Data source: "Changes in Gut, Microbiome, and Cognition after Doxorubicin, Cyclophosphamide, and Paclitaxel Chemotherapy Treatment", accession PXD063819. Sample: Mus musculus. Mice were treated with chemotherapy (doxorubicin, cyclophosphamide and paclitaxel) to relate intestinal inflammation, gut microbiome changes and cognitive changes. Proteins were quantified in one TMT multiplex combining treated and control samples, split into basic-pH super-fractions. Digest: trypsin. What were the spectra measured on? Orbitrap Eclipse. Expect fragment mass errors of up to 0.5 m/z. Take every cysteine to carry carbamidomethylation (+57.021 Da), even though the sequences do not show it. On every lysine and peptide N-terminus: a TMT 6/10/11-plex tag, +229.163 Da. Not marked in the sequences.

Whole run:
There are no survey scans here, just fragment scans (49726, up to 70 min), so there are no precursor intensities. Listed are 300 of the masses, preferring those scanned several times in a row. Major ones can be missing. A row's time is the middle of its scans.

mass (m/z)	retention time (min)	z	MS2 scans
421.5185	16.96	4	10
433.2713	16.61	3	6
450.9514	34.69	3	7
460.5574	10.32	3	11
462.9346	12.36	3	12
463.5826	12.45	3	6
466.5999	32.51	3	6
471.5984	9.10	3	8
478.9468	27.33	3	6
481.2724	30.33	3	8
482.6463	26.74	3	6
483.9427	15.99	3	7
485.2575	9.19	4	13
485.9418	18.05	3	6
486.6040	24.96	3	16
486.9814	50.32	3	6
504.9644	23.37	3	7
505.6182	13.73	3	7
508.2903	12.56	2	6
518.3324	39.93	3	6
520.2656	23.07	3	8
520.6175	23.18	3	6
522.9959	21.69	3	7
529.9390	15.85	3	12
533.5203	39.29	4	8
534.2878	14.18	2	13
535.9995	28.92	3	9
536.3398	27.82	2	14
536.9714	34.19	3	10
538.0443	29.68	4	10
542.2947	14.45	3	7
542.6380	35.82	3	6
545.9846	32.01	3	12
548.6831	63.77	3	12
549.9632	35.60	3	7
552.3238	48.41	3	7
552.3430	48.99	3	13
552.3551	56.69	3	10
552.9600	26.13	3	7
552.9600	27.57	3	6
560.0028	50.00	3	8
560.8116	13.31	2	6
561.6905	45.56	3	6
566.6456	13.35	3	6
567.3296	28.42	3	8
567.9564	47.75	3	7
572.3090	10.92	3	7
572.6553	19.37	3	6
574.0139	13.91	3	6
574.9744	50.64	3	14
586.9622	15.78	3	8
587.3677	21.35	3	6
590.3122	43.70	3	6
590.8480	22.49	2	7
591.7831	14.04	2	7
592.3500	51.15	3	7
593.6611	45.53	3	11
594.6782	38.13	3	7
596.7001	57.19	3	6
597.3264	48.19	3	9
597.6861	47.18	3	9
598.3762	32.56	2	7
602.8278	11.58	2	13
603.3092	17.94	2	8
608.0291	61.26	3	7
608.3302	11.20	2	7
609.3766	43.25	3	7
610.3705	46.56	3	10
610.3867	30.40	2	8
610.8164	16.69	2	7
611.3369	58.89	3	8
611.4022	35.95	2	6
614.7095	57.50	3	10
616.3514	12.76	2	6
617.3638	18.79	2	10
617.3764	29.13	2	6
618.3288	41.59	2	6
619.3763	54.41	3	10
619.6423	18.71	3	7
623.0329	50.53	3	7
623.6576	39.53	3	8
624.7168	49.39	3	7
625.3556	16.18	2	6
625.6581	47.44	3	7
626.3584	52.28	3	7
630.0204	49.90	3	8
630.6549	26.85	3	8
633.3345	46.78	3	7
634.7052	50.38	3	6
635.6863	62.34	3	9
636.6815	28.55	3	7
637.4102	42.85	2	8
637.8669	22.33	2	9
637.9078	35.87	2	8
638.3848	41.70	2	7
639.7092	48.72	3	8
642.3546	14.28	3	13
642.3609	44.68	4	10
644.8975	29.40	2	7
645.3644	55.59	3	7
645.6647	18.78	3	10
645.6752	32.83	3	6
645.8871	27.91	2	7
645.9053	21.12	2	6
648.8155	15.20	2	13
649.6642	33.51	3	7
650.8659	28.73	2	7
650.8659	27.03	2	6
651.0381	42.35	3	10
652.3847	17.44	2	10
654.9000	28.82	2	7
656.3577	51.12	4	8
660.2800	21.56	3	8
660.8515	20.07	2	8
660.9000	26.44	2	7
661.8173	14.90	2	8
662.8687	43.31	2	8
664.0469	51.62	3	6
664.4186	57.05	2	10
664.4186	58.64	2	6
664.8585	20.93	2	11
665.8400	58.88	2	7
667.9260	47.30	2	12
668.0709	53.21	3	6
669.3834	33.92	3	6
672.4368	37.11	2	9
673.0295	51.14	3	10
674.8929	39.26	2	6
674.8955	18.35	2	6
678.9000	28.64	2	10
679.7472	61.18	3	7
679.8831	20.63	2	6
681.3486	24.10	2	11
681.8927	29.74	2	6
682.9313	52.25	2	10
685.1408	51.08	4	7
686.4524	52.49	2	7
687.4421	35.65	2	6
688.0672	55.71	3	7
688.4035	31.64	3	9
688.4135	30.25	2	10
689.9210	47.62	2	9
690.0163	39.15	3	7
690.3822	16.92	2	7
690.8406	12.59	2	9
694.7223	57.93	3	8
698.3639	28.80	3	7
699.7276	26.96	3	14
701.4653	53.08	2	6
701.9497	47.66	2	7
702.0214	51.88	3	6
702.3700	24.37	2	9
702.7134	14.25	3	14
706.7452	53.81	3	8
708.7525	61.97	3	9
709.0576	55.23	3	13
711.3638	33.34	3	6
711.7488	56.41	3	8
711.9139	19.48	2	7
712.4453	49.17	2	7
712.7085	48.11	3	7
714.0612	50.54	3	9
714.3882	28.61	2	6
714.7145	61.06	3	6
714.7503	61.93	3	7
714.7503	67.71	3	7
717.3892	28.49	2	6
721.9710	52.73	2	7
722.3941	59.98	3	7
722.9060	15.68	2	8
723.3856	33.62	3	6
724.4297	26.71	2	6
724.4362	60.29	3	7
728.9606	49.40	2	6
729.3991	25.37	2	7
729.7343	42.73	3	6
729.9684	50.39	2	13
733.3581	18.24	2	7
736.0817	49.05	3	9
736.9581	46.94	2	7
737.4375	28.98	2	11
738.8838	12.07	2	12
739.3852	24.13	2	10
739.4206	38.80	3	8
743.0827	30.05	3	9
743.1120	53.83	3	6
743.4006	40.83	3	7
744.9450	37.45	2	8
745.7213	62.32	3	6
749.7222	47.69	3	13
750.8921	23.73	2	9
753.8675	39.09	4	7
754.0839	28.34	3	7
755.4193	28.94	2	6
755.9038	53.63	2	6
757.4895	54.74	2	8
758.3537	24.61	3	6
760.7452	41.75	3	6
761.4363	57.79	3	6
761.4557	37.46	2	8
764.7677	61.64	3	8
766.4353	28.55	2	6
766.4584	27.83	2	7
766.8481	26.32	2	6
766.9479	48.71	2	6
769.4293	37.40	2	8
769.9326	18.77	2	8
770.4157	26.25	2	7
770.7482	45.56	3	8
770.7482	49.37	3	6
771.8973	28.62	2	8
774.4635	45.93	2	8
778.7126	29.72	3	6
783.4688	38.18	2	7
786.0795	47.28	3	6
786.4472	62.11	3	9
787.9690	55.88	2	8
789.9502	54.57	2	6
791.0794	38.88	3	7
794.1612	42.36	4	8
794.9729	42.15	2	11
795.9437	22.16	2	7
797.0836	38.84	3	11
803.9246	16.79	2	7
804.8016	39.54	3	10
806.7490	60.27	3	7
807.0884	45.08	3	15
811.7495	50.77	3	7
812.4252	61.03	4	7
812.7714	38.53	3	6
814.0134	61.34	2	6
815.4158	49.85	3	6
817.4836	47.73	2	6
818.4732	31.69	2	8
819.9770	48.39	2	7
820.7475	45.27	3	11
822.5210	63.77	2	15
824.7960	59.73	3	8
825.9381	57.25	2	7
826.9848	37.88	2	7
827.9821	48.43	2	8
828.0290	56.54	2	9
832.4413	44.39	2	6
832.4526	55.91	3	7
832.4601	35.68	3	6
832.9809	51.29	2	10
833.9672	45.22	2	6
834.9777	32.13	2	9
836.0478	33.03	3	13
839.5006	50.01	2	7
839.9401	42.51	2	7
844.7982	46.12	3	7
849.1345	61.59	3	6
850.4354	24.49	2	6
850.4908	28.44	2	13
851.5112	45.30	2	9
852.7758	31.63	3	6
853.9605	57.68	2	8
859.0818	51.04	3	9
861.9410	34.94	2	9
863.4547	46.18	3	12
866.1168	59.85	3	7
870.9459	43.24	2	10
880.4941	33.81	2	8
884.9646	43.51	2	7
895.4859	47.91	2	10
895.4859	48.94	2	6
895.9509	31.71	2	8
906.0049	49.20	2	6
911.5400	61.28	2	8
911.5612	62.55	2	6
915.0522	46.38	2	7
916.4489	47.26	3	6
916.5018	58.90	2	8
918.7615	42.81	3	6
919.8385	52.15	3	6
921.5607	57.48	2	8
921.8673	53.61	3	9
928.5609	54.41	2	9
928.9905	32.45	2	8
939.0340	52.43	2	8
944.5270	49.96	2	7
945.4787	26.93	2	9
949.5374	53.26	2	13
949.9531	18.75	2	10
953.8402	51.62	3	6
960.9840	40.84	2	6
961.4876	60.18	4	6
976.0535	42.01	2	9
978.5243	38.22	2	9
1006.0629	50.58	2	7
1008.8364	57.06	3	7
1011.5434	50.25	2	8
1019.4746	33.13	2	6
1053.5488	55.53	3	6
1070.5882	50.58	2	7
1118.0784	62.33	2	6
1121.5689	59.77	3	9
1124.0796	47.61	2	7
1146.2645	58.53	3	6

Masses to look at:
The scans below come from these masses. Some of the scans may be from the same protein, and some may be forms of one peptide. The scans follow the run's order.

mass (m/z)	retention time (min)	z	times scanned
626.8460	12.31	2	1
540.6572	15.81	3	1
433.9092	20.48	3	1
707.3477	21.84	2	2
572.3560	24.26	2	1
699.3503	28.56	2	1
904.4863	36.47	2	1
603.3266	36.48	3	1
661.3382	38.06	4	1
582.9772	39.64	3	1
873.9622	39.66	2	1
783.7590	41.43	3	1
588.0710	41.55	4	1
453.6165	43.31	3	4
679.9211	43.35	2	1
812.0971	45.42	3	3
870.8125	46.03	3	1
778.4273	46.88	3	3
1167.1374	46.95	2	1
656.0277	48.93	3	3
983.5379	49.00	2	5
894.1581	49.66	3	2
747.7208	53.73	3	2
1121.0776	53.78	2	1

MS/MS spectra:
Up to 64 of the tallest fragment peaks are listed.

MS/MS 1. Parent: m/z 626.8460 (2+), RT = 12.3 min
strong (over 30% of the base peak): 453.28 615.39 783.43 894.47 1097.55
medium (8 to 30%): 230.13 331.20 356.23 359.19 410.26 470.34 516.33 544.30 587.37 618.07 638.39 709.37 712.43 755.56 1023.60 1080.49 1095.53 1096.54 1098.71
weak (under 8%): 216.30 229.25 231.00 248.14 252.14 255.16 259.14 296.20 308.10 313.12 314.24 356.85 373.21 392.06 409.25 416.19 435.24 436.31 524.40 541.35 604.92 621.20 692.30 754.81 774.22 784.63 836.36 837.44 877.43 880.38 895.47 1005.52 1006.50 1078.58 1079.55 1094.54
Annotated peaks:
mz,ion
373.21,y3+
470.34,y4+
541.35,y5+
638.39,y6+
709.37,y7+
837.44,y8+
894.47,y9+
359.19,b1+
416.19,b2+
544.30,b3+
615.39,b4+
712.43,b5+
783.43,b6+
1078.58,b9+
356.23,y3-NH3+
453.28,y4-NH3+
410.26,y8-H2O++
331.20,a1+
516.33,a3+
587.37,a4+
618.07,precursor-H2O++
784.63,b6+ 13C
895.47,y9+ 13C
1079.55,b9+ 13C
Matches:
* EGQAPAPPTR: 0.99
Protein: Scinderin (Scin, Q60604)

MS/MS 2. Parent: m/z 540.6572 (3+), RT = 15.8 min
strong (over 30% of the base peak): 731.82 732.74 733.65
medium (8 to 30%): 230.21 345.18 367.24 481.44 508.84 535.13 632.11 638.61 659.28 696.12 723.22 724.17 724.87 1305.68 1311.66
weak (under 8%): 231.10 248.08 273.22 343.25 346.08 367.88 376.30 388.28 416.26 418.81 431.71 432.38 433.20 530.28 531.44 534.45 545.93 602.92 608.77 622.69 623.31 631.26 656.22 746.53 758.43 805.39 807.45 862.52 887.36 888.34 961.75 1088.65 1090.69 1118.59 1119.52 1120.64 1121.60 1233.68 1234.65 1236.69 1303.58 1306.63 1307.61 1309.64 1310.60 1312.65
Annotated peaks:
mz,ion
376.30,y1+
733.65,y2+
367.24,y2++
862.52,y3+
431.71,y3++
481.44,y4++
1090.69,y5+
545.93,y5++
602.92,y6++
638.61,y7++
345.18,b1+
416.26,b2+
530.28,b3+
659.28,b4+
758.43,b5+
887.36,b6+
623.31,b7++
888.34,b6+ 13C
Matches:
* DANEVEKK: 0.99
Protein: Scinderin (Scin, Q60604)

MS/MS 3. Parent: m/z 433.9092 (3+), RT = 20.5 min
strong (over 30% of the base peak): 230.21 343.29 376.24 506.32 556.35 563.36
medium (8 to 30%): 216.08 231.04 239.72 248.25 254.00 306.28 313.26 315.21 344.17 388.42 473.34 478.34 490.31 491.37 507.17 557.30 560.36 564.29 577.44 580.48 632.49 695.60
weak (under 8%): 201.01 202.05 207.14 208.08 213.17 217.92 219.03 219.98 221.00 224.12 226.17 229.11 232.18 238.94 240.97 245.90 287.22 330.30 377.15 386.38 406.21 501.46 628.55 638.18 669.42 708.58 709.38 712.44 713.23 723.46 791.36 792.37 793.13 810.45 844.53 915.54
Annotated peaks:
mz,ion
376.24,y1+
490.31,y2+
577.44,y3+
343.29,b1+
506.32,b2+
563.36,b3+
723.46,b4+
810.45,b5+
473.34,y2-NH3+
560.36,y3-NH3+
792.37,b5-H2O+
315.21,a1+
478.34,a2+
377.15,y1+ 13C
507.17,b2+ 13C
564.29,b3+ 13C
Matches:
* LYGCSNK: 0.99
Protein: Scinderin (Scin, Q60604)

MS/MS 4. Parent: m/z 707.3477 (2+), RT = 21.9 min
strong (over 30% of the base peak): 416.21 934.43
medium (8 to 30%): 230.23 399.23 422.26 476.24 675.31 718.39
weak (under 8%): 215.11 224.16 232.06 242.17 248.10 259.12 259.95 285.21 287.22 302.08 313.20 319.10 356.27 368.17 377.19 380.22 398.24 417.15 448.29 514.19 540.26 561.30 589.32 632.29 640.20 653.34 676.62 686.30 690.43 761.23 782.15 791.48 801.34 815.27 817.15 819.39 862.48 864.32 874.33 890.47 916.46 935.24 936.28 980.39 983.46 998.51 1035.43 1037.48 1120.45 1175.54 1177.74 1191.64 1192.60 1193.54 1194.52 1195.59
Annotated peaks:
mz,ion
416.21,y4+
632.29,y6+
1037.48,y9+
377.19,b1+
998.51,b6+
215.11,y2-NH3+
302.08,y3-NH3+
398.24,y4-H2O+
399.23,y4-NH3+
417.15,y4+ 13C
Matches:
* M[Oxidation]YLETDPSGR: 0.99
Protein: Scinderin (Scin, Q60604)

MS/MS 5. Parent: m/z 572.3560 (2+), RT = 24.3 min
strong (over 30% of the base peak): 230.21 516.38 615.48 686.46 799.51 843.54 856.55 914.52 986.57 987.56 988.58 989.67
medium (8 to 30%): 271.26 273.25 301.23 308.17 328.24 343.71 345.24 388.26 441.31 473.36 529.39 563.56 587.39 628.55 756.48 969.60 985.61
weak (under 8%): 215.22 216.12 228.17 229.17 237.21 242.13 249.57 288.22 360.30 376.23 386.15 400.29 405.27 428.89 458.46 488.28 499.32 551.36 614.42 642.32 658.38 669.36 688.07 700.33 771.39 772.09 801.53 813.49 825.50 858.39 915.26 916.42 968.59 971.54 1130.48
Annotated peaks:
mz,ion
288.22,y2+
345.24,y3+
458.46,y4+
529.39,y5+
628.55,y6+
756.48,y7+
843.54,y8+
301.23,b1+
388.26,b2+
516.38,b3+
615.48,b4+
686.46,b5+
799.51,b6+
856.55,b7+
969.60,b8+
271.26,y2-NH3+
328.24,y3-NH3+
441.31,y4-NH3+
825.50,y8-H2O+
499.32,b3-NH3+
669.36,b5-NH3+
273.25,a1+
360.30,a2+
488.28,a3+
587.39,a4+
658.38,a5+
563.56,precursor-H2O++
Matches:
* ASQVAIGIR: 0.99
Protein: Scinderin (Scin, Q60604)

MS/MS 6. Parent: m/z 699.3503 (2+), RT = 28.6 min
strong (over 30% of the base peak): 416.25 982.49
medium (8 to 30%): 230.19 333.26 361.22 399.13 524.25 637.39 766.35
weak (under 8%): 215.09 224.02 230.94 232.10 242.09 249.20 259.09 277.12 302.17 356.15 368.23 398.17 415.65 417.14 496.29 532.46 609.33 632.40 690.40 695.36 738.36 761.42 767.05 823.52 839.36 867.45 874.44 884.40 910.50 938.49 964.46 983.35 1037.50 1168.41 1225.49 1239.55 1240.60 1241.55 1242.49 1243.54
Compared with scan 4, this peptide measures about 15.99 Da lighter. The peaks in common include scan 4's y4+, y6+ and y9+. Moved by the same mass: that scan's b1+ to 361.22, b6+ to 982.49.
Annotated peaks:
mz,ion
232.10,y2+
416.25,y4+
632.40,y6+
874.44,y8+
1037.50,y9+
361.22,b1+
524.25,b2+
637.39,b3+
766.35,b4+
867.45,b5+
982.49,b6+
215.09,y2-NH3+
302.17,y3-NH3+
398.17,y4-H2O+
399.13,y4-NH3+
964.46,b6-H2O+
333.26,a1+
496.29,a2+
609.33,a3+
738.36,a4+
417.14,y4+ 13C
983.35,b6+ 13C
Matches:
* MYLETDPSGR: 0.99
Protein: Scinderin (Scin, Q60604)

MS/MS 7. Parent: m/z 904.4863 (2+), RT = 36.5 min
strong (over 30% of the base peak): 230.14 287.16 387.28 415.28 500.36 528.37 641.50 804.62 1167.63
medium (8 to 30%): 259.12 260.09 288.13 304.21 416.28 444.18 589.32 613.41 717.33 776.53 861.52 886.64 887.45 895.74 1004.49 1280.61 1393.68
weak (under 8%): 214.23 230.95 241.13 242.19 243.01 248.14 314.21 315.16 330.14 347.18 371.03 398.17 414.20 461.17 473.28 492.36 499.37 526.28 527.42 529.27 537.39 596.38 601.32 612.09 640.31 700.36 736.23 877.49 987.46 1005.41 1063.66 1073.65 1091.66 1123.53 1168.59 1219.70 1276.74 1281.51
Annotated peaks:
mz,ion
347.18,y3+
461.17,y4+
589.32,y6+
717.33,y7+
1004.49,y9+
1167.63,y10+
1280.61,y11+
1393.68,y12+
287.16,b1+
415.28,b2+
528.37,b3+
641.50,b4+
804.62,b5+
1091.66,b7+
1219.70,b8+
1276.74,b9+
330.14,y3-NH3+
444.18,y4-NH3+
700.36,y7-NH3+
987.46,y9-NH3+
398.17,b2-NH3+
887.45,b6-H2O+
1073.65,b7-H2O+
387.28,a2+
500.36,a3+
613.41,a4+
776.53,a5+
877.49,a6+
1063.66,a7+
259.12,a1+ or y2-NH3+
895.74,precursor-H2O++
416.28,b2+ 13C
529.27,b3+ 13C
1005.41,y9+ 13C
1168.59,y10+ 13C
1281.51,y11+ 13C
Matches:
* GQIIYTWQGANATR: 0.99
Protein: Scinderin (Scin, Q60604)

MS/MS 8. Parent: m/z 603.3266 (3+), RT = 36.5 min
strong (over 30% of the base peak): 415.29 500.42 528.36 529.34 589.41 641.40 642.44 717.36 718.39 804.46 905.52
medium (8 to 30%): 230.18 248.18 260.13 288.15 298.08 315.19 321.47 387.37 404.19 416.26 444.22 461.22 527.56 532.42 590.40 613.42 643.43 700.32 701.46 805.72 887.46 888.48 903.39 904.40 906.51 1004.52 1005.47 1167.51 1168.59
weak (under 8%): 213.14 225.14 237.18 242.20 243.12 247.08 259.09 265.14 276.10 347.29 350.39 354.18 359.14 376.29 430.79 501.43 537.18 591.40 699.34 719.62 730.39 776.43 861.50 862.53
Same neutral mass as scan 7, at another charge and at about the same time. Shared peaks include that scan's b4+, b5+, y3+, y4+, y6+, y7+, y9+ and y10+.
Annotated peaks:
mz,ion
276.10,y2+
347.29,y3+
461.22,y4+
532.42,y5+
589.41,y6+
717.36,y7+
359.14,y7++
903.39,y8+
1004.52,y9+
1167.51,y10+
415.29,b2+
528.36,b3+
641.40,b4+
321.47,b4++
804.46,b5+
905.52,b6+
444.22,y4-NH3+
699.34,y7-H2O+
700.32,y7-NH3+
350.39,y7-H2O++
887.46,b6-H2O+
500.42,a3+
613.42,a4+
416.26,b2+ 13C
529.34,b3+ 13C
590.40,y6+ 13C
642.44,b4+ 13C
701.46,y7-NH3+ 13C
718.39,y7+ 13C
906.51,b6+ 13C
1005.47,y9+ 13C
Matches:
* GQIIYTWQGANATR: 0.99
Protein: Scinderin (Scin, Q60604)

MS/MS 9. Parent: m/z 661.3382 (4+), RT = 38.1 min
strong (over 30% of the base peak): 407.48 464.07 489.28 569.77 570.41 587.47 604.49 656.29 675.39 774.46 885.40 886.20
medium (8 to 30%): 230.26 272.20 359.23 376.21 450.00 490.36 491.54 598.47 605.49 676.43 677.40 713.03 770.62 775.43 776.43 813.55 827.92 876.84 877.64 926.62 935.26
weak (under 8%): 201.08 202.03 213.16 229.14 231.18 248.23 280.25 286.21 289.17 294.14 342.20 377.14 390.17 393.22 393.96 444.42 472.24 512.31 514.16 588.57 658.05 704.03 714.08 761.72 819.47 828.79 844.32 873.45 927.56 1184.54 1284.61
Annotated peaks:
mz,ion
289.17,y2+
376.21,y3+
489.28,y4+
604.49,y5+
675.39,y6+
774.46,y7+
873.45,y8+
587.47,b1+
813.55,b3+
407.48,b3++
926.62,b4+
464.07,b4++
512.31,b5++
569.77,b6++
598.47,b7++
713.03,b9++
770.62,b10++
827.92,b11++
885.40,b12++
935.26,b13++
272.20,y2-NH3+
359.23,y3-NH3+
472.24,y4-NH3+
377.14,y3+ 13C
588.57,b1+ 13C
605.49,y5+ 13C
676.43,y6+ 13C
775.43,y7+ 13C
927.56,b4+ 13C
Matches:
* KPELPDGDNDDDVVADISNR: 0.99
Protein: Scinderin (Scin, Q60604)

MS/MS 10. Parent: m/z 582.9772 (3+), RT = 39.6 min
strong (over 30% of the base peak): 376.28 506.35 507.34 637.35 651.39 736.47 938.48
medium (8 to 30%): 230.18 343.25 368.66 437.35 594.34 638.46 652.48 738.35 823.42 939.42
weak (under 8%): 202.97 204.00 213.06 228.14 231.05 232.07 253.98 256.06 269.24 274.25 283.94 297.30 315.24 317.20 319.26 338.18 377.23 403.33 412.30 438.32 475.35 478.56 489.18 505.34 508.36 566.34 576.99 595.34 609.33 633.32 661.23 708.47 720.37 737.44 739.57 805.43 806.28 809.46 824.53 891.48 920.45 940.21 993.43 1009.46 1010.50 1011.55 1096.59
Annotated peaks:
mz,ion
376.28,y1+
507.34,y2+
594.34,y3+
651.39,y4+
738.35,y5+
809.46,y6+
343.25,b1+
637.35,b3+
736.47,b4+
368.66,b4++
823.42,b5+
938.48,b6+
1009.46,b7+
505.34,b7++
1096.59,b8+
633.32,y4-H2O+
720.37,y5-H2O+
805.43,b5-H2O+
920.45,b6-H2O+
315.24,a1+
609.33,a3+
708.47,a4+
506.35,b2+ or y8++
377.23,y1+ 13C
508.36,y2+ 13C
595.34,y3+ 13C
638.46,b3+ 13C
652.48,y4+ 13C
737.44,b4+ 13C
806.28,b5-H2O+ 13C
824.53,b5+ 13C
939.42,b6+ 13C
1010.50,b7+ 13C
Matches:
* LYMVSDASGSMK: 0.99
Protein: Scinderin (Scin, Q60604)

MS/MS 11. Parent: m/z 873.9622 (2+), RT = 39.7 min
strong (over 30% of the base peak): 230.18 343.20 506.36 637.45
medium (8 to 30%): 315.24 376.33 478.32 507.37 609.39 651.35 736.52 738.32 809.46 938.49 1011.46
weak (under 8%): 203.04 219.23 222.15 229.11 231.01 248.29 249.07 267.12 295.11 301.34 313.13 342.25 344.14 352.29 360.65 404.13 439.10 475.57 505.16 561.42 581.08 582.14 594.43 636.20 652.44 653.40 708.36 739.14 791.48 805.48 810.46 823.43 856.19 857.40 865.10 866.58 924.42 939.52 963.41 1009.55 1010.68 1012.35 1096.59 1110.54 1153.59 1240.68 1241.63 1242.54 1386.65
Same neutral mass as scan 10, in a different charge state and at about the same time. Recurring here: scan 10's b7+, b8+, y1+, y2+, y3+, y4+, y5+ and y6+.
Annotated peaks:
mz,ion
376.33,y1+
507.37,y2+
594.43,y3+
651.35,y4+
738.32,y5+
809.46,y6+
924.42,y7+
1011.46,y8+
1110.54,y9+
1241.63,y10+
343.20,b1+
506.36,b2+
637.45,b3+
736.52,b4+
823.43,b5+
938.49,b6+
1009.55,b7+
1096.59,b8+
1153.59,b9+
1240.68,b10+
805.48,b5-H2O+
315.24,a1+
478.32,a2+
609.39,a3+
708.36,a4+
652.44,y4+ 13C
739.14,y5+ 13C
810.46,y6+ 13C
939.52,b6+ 13C
1010.68,b7+ 13C
1012.35,y8+ 13C
1242.54,y10+ 13C
Matches:
* LYMVSDASGSMK: 0.99
Protein: Scinderin (Scin, Q60604)

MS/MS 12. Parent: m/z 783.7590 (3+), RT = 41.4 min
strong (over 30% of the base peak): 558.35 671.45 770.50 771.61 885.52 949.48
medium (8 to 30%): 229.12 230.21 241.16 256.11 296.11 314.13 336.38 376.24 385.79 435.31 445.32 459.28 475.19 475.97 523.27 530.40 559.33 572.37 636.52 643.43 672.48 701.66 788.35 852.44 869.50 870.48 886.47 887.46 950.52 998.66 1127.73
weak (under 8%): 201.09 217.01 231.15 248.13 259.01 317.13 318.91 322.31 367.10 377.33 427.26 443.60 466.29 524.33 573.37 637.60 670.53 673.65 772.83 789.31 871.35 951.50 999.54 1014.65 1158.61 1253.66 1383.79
Annotated peaks:
mz,ion
376.24,y1+
523.27,y2+
318.91,y3++
852.44,y5+
949.48,y6+
475.19,y6++
317.13,b1+
445.32,b2+
558.35,b3+
671.45,b4+
336.38,b4++
770.50,b5+
385.79,b5++
869.50,b6+
435.31,b6++
998.66,b7+
1127.73,b8+
427.26,b2-H2O+
1253.66,b10-H2O+
1383.79,b11-NH3+
530.40,a3+
643.43,a4+
636.52,b10++ or y3+
377.33,y1+ 13C
524.33,y2+ 13C
559.33,b3+ 13C
672.48,b4+ 13C
771.61,b5+ 13C
950.52,y6+ 13C
999.54,b7+ 13C
Matches:
* SQLIVVEEGSEPSELM[Oxidation]K: 0.99
Protein: Scinderin (Scin, Q60604)

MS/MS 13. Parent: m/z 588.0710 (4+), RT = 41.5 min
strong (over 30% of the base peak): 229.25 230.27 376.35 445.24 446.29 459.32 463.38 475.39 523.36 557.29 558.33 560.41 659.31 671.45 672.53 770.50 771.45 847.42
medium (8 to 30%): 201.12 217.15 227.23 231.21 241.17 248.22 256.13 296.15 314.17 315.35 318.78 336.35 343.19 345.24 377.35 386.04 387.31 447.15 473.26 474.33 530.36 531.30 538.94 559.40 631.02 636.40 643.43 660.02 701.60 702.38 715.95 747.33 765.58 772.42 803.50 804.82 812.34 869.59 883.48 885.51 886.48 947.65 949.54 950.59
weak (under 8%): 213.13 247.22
Same neutral mass as scan 12, at another charge and at about the same time. Shared peaks include scan 12's b4+, b5+, b6+, y1+, y2+, y3++, y6+ and y6++.
Annotated peaks:
mz,ion
376.35,y1+
523.36,y2+
636.40,y3+
318.78,y3++
765.58,y4+
949.54,y6+
475.39,y6++
445.24,b2+
558.33,b3+
671.45,b4+
770.50,b5+
869.59,b6+
530.36,a3+
643.43,a4+
377.35,y1+ 13C
559.40,b3+ 13C
672.53,b4+ 13C
950.59,y6+ 13C
Matches:
* SQLIVVEEGSEPSELM[Oxidation]K: 0.99
Protein: Scinderin (Scin, Q60604)

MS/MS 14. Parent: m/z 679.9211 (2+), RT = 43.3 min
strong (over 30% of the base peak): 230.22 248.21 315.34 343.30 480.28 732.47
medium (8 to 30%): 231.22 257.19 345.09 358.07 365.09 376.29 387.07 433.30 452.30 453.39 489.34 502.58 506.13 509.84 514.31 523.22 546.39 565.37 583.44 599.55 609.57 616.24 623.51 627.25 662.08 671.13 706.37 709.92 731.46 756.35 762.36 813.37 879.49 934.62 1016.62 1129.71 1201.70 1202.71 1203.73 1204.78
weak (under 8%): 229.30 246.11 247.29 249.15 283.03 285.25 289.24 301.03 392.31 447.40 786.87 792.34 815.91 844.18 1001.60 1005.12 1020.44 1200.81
Annotated peaks:
mz,ion
376.29,y1+
433.30,y2+
546.39,y3+
732.47,y4+
879.49,y5+
1016.62,y6+
343.30,b1+
480.28,b2+
627.25,b3+
813.37,b4+
315.34,a1+
452.30,a2+
671.13,precursor-H2O++
Matches:
* LHFWLGK: 0.70
* IHFWIGK: 0.30
Mass alone cannot separate the I and L versions.
Protein: Scinderin (Scin, Q60604) (or a close relative)

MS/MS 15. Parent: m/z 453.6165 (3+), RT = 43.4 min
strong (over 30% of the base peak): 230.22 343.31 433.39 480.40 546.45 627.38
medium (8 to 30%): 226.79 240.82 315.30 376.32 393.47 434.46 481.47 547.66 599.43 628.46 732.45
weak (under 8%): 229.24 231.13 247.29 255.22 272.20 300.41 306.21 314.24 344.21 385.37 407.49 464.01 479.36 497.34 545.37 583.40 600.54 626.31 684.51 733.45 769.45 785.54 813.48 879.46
Annotated peaks:
mz,ion
376.32,y1+
433.39,y2+
546.45,y3+
732.45,y4+
343.31,b1+
480.40,b2+
240.82,b2++
627.38,b3+
314.24,b3++
813.48,b4+
407.49,b4++
464.01,b5++
315.30,a1+
599.43,a3+
434.46,y2+ 13C
481.47,b2+ 13C
628.46,b3+ 13C
733.45,y4+ 13C
Matches:
* LHFWLGK: 0.70
* IHFWIGK: 0.30
Mass alone cannot separate the I and L versions.
Protein: Scinderin (Scin, Q60604) (or a close relative)

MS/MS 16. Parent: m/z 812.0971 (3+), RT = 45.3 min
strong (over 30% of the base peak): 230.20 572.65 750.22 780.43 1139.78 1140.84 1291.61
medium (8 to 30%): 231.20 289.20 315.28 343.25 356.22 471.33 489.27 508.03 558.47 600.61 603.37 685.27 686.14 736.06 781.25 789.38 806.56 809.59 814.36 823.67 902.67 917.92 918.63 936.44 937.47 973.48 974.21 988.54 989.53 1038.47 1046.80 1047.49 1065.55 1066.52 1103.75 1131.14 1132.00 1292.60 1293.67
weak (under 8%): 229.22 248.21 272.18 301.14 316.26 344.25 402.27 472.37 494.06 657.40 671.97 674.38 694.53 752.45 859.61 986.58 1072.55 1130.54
Annotated peaks:
mz,ion
289.20,y3+
402.27,y4+
489.27,y5+
603.37,y6+
789.38,y7+
936.44,y8+
1065.55,y9+
1291.61,y11+
917.92,y14++
1046.80,y16++
343.25,b1+
471.33,b2+
657.40,b4+
508.03,b5++
572.65,b6++
685.27,b8++
750.22,b9++
823.67,b10++
1130.54,b16++
272.18,y3-NH3+
1047.49,y9-H2O+
315.28,a1+
986.58,a5+
973.48,b12++ or y15-H2O++
1066.52,y9+ 13C
1292.60,y11+ 13C
Matches:
* IQEGKEPEEFWNSLGGR: 0.99
Protein: Scinderin (Scin, Q60604)

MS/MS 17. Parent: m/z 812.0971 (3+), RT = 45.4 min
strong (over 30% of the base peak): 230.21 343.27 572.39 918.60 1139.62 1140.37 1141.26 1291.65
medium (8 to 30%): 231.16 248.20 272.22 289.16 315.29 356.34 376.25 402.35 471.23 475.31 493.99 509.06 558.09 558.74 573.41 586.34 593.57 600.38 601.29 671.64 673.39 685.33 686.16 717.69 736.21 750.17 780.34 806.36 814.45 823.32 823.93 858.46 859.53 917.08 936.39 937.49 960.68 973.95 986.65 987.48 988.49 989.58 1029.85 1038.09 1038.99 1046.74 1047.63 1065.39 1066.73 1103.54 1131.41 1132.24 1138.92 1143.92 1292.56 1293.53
Same precursor as scan 16 and at about the same time. The peaks in common include that scan's b9++, b10++, y3+, y4+, y8+, y9+, y11+ and y16++.
Annotated peaks:
mz,ion
289.16,y3+
402.35,y4+
936.39,y8+
1065.39,y9+
1291.65,y11+
593.57,y13+++
1046.74,y16++
343.27,b1+
600.38,b3+
685.33,b8++
750.17,b9++
823.32,b10++
272.22,y3-NH3+
586.34,y6-NH3+
315.29,a1+
471.23,b2+ or y5-H2O+
572.39,a3+ or b6++
806.36,precursor-H2O+++
601.29,b3+ 13C
937.49,y8+ 13C
1292.56,y11+ 13C
Matches:
* IQEGKEPEEFWNSLGGR: 0.99
Protein: Scinderin (Scin, Q60604)

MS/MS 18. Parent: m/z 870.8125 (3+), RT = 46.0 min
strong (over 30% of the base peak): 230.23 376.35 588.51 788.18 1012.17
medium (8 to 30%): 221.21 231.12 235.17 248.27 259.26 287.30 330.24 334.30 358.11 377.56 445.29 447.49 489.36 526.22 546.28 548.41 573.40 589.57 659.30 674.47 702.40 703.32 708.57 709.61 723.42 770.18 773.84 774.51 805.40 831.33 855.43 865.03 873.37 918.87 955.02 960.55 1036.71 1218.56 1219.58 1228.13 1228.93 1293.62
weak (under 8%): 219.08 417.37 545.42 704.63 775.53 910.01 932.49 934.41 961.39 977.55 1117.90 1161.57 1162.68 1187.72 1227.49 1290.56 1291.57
Annotated peaks:
mz,ion
376.35,y1+
489.36,y2+
588.51,y3+
774.51,y5+
873.37,y6+
1036.71,y7+
1293.62,y10+
1162.68,y17++
287.30,b1+
358.11,b2+
445.29,b3+
573.40,b4+
702.40,b5+
831.33,b6+
960.55,b7+
659.30,b8++
723.42,b10++
788.18,b11++
918.87,b13++
1012.17,b15++
910.01,b13-H2O++
259.26,a1+
330.24,a2+
417.37,a3+
932.49,a7+
865.03,precursor-H2O+++
589.57,y3+ 13C
775.53,y5+ 13C
961.39,b7+ 13C
Matches:
* GASQEEEKGAEYVADVLK: 0.99
Protein: Scinderin (Scin, Q60604)

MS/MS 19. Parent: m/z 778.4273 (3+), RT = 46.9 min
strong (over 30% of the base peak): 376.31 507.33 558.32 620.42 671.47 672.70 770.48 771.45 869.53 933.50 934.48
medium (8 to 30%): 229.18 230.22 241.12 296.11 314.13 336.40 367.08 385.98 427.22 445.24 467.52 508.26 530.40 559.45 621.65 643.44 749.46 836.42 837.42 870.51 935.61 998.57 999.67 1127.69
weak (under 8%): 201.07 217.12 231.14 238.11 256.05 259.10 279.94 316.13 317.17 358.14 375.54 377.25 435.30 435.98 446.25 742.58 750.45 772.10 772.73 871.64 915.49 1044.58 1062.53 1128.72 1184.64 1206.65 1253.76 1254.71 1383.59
Compared with scan 13, this peptide measures about 15.99 Da lighter. Shared peaks include that scan's b2+, b3+, b4+, b5+, b6+ and y1+. Moved by the same mass, divided by the ion's charge: that scan's y2+ to 507.33, y3+ to 620.42, y4+ to 749.46, y6+ to 933.50, y6++ to 467.52.
Annotated peaks:
mz,ion
376.31,y1+
507.33,y2+
620.42,y3+
749.46,y4+
836.42,y5+
933.50,y6+
467.52,y6++
1062.53,y7+
1206.65,y9+
317.17,b1+
445.24,b2+
558.32,b3+
671.47,b4+
336.40,b4++
770.48,b5+
385.98,b5++
869.53,b6+
435.30,b6++
998.57,b7+
1127.69,b8+
1184.64,b9+
915.49,y6-H2O+
1044.58,y7-H2O+
427.22,b2-H2O+
1253.76,b10-H2O+
530.40,a3+
643.44,a4+
377.25,y1+ 13C
446.25,b2+ 13C
508.26,y2+ 13C
559.45,b3+ 13C
750.45,y4+ 13C
771.45,b5+ 13C
837.42,y5+ 13C
870.51,b6+ 13C
934.48,y6+ 13C
999.67,b7+ 13C
1128.72,b8+ 13C
1254.71,b10-H2O+ 13C
Matches:
* SQLIVVEEGSEPSELMK: 0.99
Protein: Scinderin (Scin, Q60604)

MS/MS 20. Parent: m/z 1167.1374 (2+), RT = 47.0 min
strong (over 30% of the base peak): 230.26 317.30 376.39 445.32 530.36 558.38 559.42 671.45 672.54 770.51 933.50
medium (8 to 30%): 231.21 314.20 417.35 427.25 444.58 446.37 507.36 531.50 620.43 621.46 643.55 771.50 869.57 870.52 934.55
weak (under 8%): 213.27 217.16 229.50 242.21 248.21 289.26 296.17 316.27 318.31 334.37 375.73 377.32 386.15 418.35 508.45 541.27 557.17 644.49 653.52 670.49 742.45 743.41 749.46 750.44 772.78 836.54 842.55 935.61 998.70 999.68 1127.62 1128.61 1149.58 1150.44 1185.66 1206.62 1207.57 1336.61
The same neutral mass as scan 19, in a different charge state and at about the same time. The peaks in common include that scan's b8+, y1+, y2+, y3+, y4+, y5+, y6+ and y9+.
Annotated peaks:
mz,ion
376.39,y1+
507.36,y2+
620.43,y3+
749.46,y4+
836.54,y5+
933.50,y6+
1149.58,y8+
1206.62,y9+
317.30,b1+
445.32,b2+
558.38,b3+
671.45,b4+
770.51,b5+
869.57,b6+
998.70,b7+
1127.62,b8+
427.25,b2-H2O+
541.27,b3-NH3+
653.52,b4-H2O+
289.26,a1+
417.35,a2+
530.36,a3+
643.55,a4+
742.45,a5+
377.32,y1+ 13C
446.37,b2+ 13C
508.45,y2+ 13C
559.42,b3+ 13C
672.54,b4+ 13C
750.44,y4+ 13C
771.50,b5+ 13C
1150.44,y8+ 13C
Matches:
* SQLIVVEEGSEPSELMK: 0.99
Protein: Scinderin (Scin, Q60604)

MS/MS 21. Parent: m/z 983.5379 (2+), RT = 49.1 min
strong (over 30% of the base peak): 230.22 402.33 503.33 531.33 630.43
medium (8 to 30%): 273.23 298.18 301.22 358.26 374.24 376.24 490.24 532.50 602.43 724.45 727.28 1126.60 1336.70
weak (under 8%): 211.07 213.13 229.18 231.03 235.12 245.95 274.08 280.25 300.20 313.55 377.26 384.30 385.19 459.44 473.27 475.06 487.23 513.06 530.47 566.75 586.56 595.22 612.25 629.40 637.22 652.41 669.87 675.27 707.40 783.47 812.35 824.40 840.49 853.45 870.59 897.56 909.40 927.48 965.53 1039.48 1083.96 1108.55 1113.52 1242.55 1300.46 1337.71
Annotated peaks:
mz,ion
376.24,y1+
490.24,y2+
724.45,y4+
853.45,y5+
1039.48,y6+
1126.60,y7+
1336.70,y9+
301.22,b1+
402.33,b2+
531.33,b3+
630.43,b4+
727.28,b5+
840.49,b6+
927.48,b7+
1113.52,b8+
1242.55,b9+
358.26,y1-H2O+
473.27,y2-NH3+
707.40,y4-NH3+
1108.55,y7-H2O+
384.30,b2-H2O+
273.23,a1+
374.24,a2+
503.33,a3+
602.43,a4+
377.26,y1+ 13C
532.50,b3+ 13C
1337.71,y9+ 13C
Matches:
* ATEVPLSWESFNK: 0.99
Protein: Scinderin (Scin, Q60604)

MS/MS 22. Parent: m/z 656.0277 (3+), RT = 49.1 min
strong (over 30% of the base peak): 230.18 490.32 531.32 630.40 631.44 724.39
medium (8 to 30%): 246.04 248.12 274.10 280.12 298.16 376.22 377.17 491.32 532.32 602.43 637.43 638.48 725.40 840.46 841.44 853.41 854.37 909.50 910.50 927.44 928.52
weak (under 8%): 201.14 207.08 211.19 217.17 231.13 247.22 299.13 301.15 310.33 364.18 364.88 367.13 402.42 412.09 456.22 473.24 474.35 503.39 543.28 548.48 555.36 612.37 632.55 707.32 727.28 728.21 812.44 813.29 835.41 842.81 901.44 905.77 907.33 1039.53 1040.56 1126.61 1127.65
Same neutral mass as scan 21, in a different charge state and at about the same time. Recurring here: that scan's b6+, b7+, y1+, y2+, y4+, y5+, y6+ and y7+.
Annotated peaks:
mz,ion
376.22,y1+
490.32,y2+
637.43,y3+
724.39,y4+
853.41,y5+
1039.53,y6+
1126.61,y7+
301.15,b1+
531.32,b3+
630.40,b4+
727.28,b5+
840.46,b6+
927.44,b7+
473.24,y2-NH3+
707.32,y4-NH3+
835.41,y5-H2O+
612.37,b4-H2O+
909.50,b7-H2O+
602.43,a4+
377.17,y1+ 13C
474.35,y2-NH3+ 13C
491.32,y2+ 13C
532.32,b3+ 13C
631.44,b4+ 13C
725.40,y4+ 13C
841.44,b6+ 13C
1127.65,y7+ 13C
Matches:
* ATEVPLSWESFNK: 0.99
Protein: Scinderin (Scin, Q60604)

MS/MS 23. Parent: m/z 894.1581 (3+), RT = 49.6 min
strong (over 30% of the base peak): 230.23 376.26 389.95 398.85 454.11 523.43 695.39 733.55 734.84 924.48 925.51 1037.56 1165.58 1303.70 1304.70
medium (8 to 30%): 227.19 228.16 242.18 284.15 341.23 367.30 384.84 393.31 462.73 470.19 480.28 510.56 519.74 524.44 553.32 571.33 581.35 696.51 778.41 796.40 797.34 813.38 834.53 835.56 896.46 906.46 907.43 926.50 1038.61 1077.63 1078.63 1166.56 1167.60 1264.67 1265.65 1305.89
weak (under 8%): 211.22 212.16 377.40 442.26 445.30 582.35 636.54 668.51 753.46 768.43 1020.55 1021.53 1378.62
Annotated peaks:
mz,ion
376.26,y1+
523.43,y2+
636.54,y3+
733.55,y4+
367.30,y4++
834.53,y5+
1077.63,y8+
1303.70,y10+
393.31,b1+
480.28,b2+
581.35,b3+
695.39,b4+
796.40,b5+
398.85,b5++
924.48,b6+
462.73,b6++
1037.56,b7+
1165.58,b8+
1264.67,b9+
778.41,b5-H2O+
906.46,b6-H2O+
553.32,a3+
768.43,a5+
896.46,a6+
377.40,y1+ 13C
524.44,y2+ 13C
582.35,b3+ 13C
696.51,b4+ 13C
797.34,b5+ 13C
835.56,y5+ 13C
925.51,b6+ 13C
1038.61,b7+ 13C
1078.63,y8+ 13C
1166.56,b8+ 13C
1265.65,b9+ 13C
1304.70,y10+ 13C
Matches:
* YSTNTQIQVLPEGGETPIFK: 0.99
Protein: Scinderin (Scin, Q60604)

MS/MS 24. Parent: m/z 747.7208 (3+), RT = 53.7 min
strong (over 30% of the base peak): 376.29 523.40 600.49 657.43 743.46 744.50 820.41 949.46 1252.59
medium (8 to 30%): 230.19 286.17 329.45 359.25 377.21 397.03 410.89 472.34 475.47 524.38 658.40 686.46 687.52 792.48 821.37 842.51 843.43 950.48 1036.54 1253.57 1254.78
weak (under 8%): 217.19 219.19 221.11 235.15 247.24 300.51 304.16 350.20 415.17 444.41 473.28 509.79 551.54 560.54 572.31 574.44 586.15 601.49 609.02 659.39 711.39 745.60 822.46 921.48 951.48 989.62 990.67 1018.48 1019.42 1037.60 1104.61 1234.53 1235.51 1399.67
Annotated peaks:
mz,ion
376.29,y1+
523.40,y2+
686.46,y3+
743.46,y4+
842.51,y5+
989.62,y6+
1104.61,y7+
711.39,y10++
359.25,b1+
472.34,b2+
600.49,b3+
657.43,b4+
329.45,b4++
820.41,b5+
410.89,b5++
949.46,b6+
475.47,b6++
1036.54,b7+
1252.59,b9+
1399.67,b10+
1018.48,b7-H2O+
509.79,b7-H2O++
1234.53,b9-H2O+
444.41,a2+
572.31,a3+
792.48,a5+
921.48,a6+
377.21,y1+ 13C
473.28,b2+ 13C
524.38,y2+ 13C
601.49,b3+ 13C
658.40,b4+ 13C
687.52,y3+ 13C
744.50,y4+ 13C
843.43,y5+ 13C
950.48,b6+ 13C
1019.42,b7-H2O+ 13C
1037.60,b7+ 13C
1235.51,b9-H2O+ 13C
1253.57,b9+ 13C
Matches:
* ELQGYESTDFVGYFK: 0.99
Protein: Scinderin (Scin, Q60604)

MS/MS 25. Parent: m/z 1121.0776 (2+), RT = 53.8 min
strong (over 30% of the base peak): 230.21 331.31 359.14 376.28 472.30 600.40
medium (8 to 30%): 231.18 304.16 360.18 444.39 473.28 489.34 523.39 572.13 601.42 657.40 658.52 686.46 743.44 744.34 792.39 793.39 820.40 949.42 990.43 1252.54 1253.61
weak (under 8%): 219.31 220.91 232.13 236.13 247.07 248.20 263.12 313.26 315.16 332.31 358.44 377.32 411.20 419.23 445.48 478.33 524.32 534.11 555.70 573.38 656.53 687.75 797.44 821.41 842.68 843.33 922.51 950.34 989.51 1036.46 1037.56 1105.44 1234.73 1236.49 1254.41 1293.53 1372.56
Same neutral mass as scan 24, in a different charge state and at about the same time. The peaks in common include scan 24's b6+, b7+, b9+, y1+, y2+, y3+, y4+ and y6+.
Annotated peaks:
mz,ion
376.28,y1+
523.39,y2+
686.46,y3+
743.44,y4+
989.51,y6+
793.39,y11++
359.14,b1+
472.30,b2+
600.40,b3+
657.40,b4+
820.40,b5+
949.42,b6+
1036.46,b7+
1252.54,b9+
1234.73,b9-H2O+
331.31,a1+
444.39,a2+
792.39,a5+
360.18,b1+ 13C
377.32,y1+ 13C
473.28,b2+ 13C
524.32,y2+ 13C
601.42,b3+ 13C
658.52,b4+ 13C
950.34,b6+ 13C
1037.56,b7+ 13C
Matches:
* ELQGYESTDFVGYFK: 0.99
Protein: Scinderin (Scin, Q60604)

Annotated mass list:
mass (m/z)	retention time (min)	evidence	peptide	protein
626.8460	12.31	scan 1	EGQAPAPPTR	Scin
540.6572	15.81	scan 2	DANEVEKK	Scin
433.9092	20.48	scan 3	LYGCSNK	Scin
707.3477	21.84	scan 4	M[Oxidation]YLETDPSGR	Scin
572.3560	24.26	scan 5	ASQVAIGIR	Scin
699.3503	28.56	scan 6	MYLETDPSGR	Scin
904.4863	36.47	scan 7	GQIIYTWQGANATR	Scin
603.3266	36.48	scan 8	GQIIYTWQGANATR	Scin
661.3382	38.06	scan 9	KPELPDGDNDDDVVADISNR	Scin
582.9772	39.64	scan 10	LYMVSDASGSMK	Scin
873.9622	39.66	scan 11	LYMVSDASGSMK	Scin
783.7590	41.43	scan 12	SQLIVVEEGSEPSELM[Oxidation]K	Scin
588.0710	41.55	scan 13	SQLIVVEEGSEPSELM[Oxidation]K	Scin
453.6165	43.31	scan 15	LHFWLGK (I or L uncertain)	Scin (or a close relative)
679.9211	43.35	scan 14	LHFWLGK (I or L uncertain)	Scin (or a close relative)
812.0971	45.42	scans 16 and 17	IQEGKEPEEFWNSLGGR	Scin
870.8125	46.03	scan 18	GASQEEEKGAEYVADVLK	Scin
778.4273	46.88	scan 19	SQLIVVEEGSEPSELMK	Scin
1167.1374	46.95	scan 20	SQLIVVEEGSEPSELMK	Scin
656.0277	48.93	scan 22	ATEVPLSWESFNK	Scin
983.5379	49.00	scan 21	ATEVPLSWESFNK	Scin
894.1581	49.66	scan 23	YSTNTQIQVLPEGGETPIFK	Scin
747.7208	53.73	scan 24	ELQGYESTDFVGYFK	Scin
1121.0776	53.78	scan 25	ELQGYESTDFVGYFK	Scin

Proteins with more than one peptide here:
- Scans 1, 2, 3, 4, 5, 6, 7, 8, 9, 10, 11, 12, 13, 14, 15, 16, 17, 18, 19, 20, 21, 22, 23, 24 and 25: 15 peptides of Scinderin (Scin, Q60604). These scans cover residues 62-68, 98-112, 150-162, 190-198, 206-222, 227-246, 251-262, 322-341, 434-447, 502-511, 557-574, 580-596, 616-622, 661-668 and 676-685 of its 715 residues. 1 of the peptides could also come from a close relative.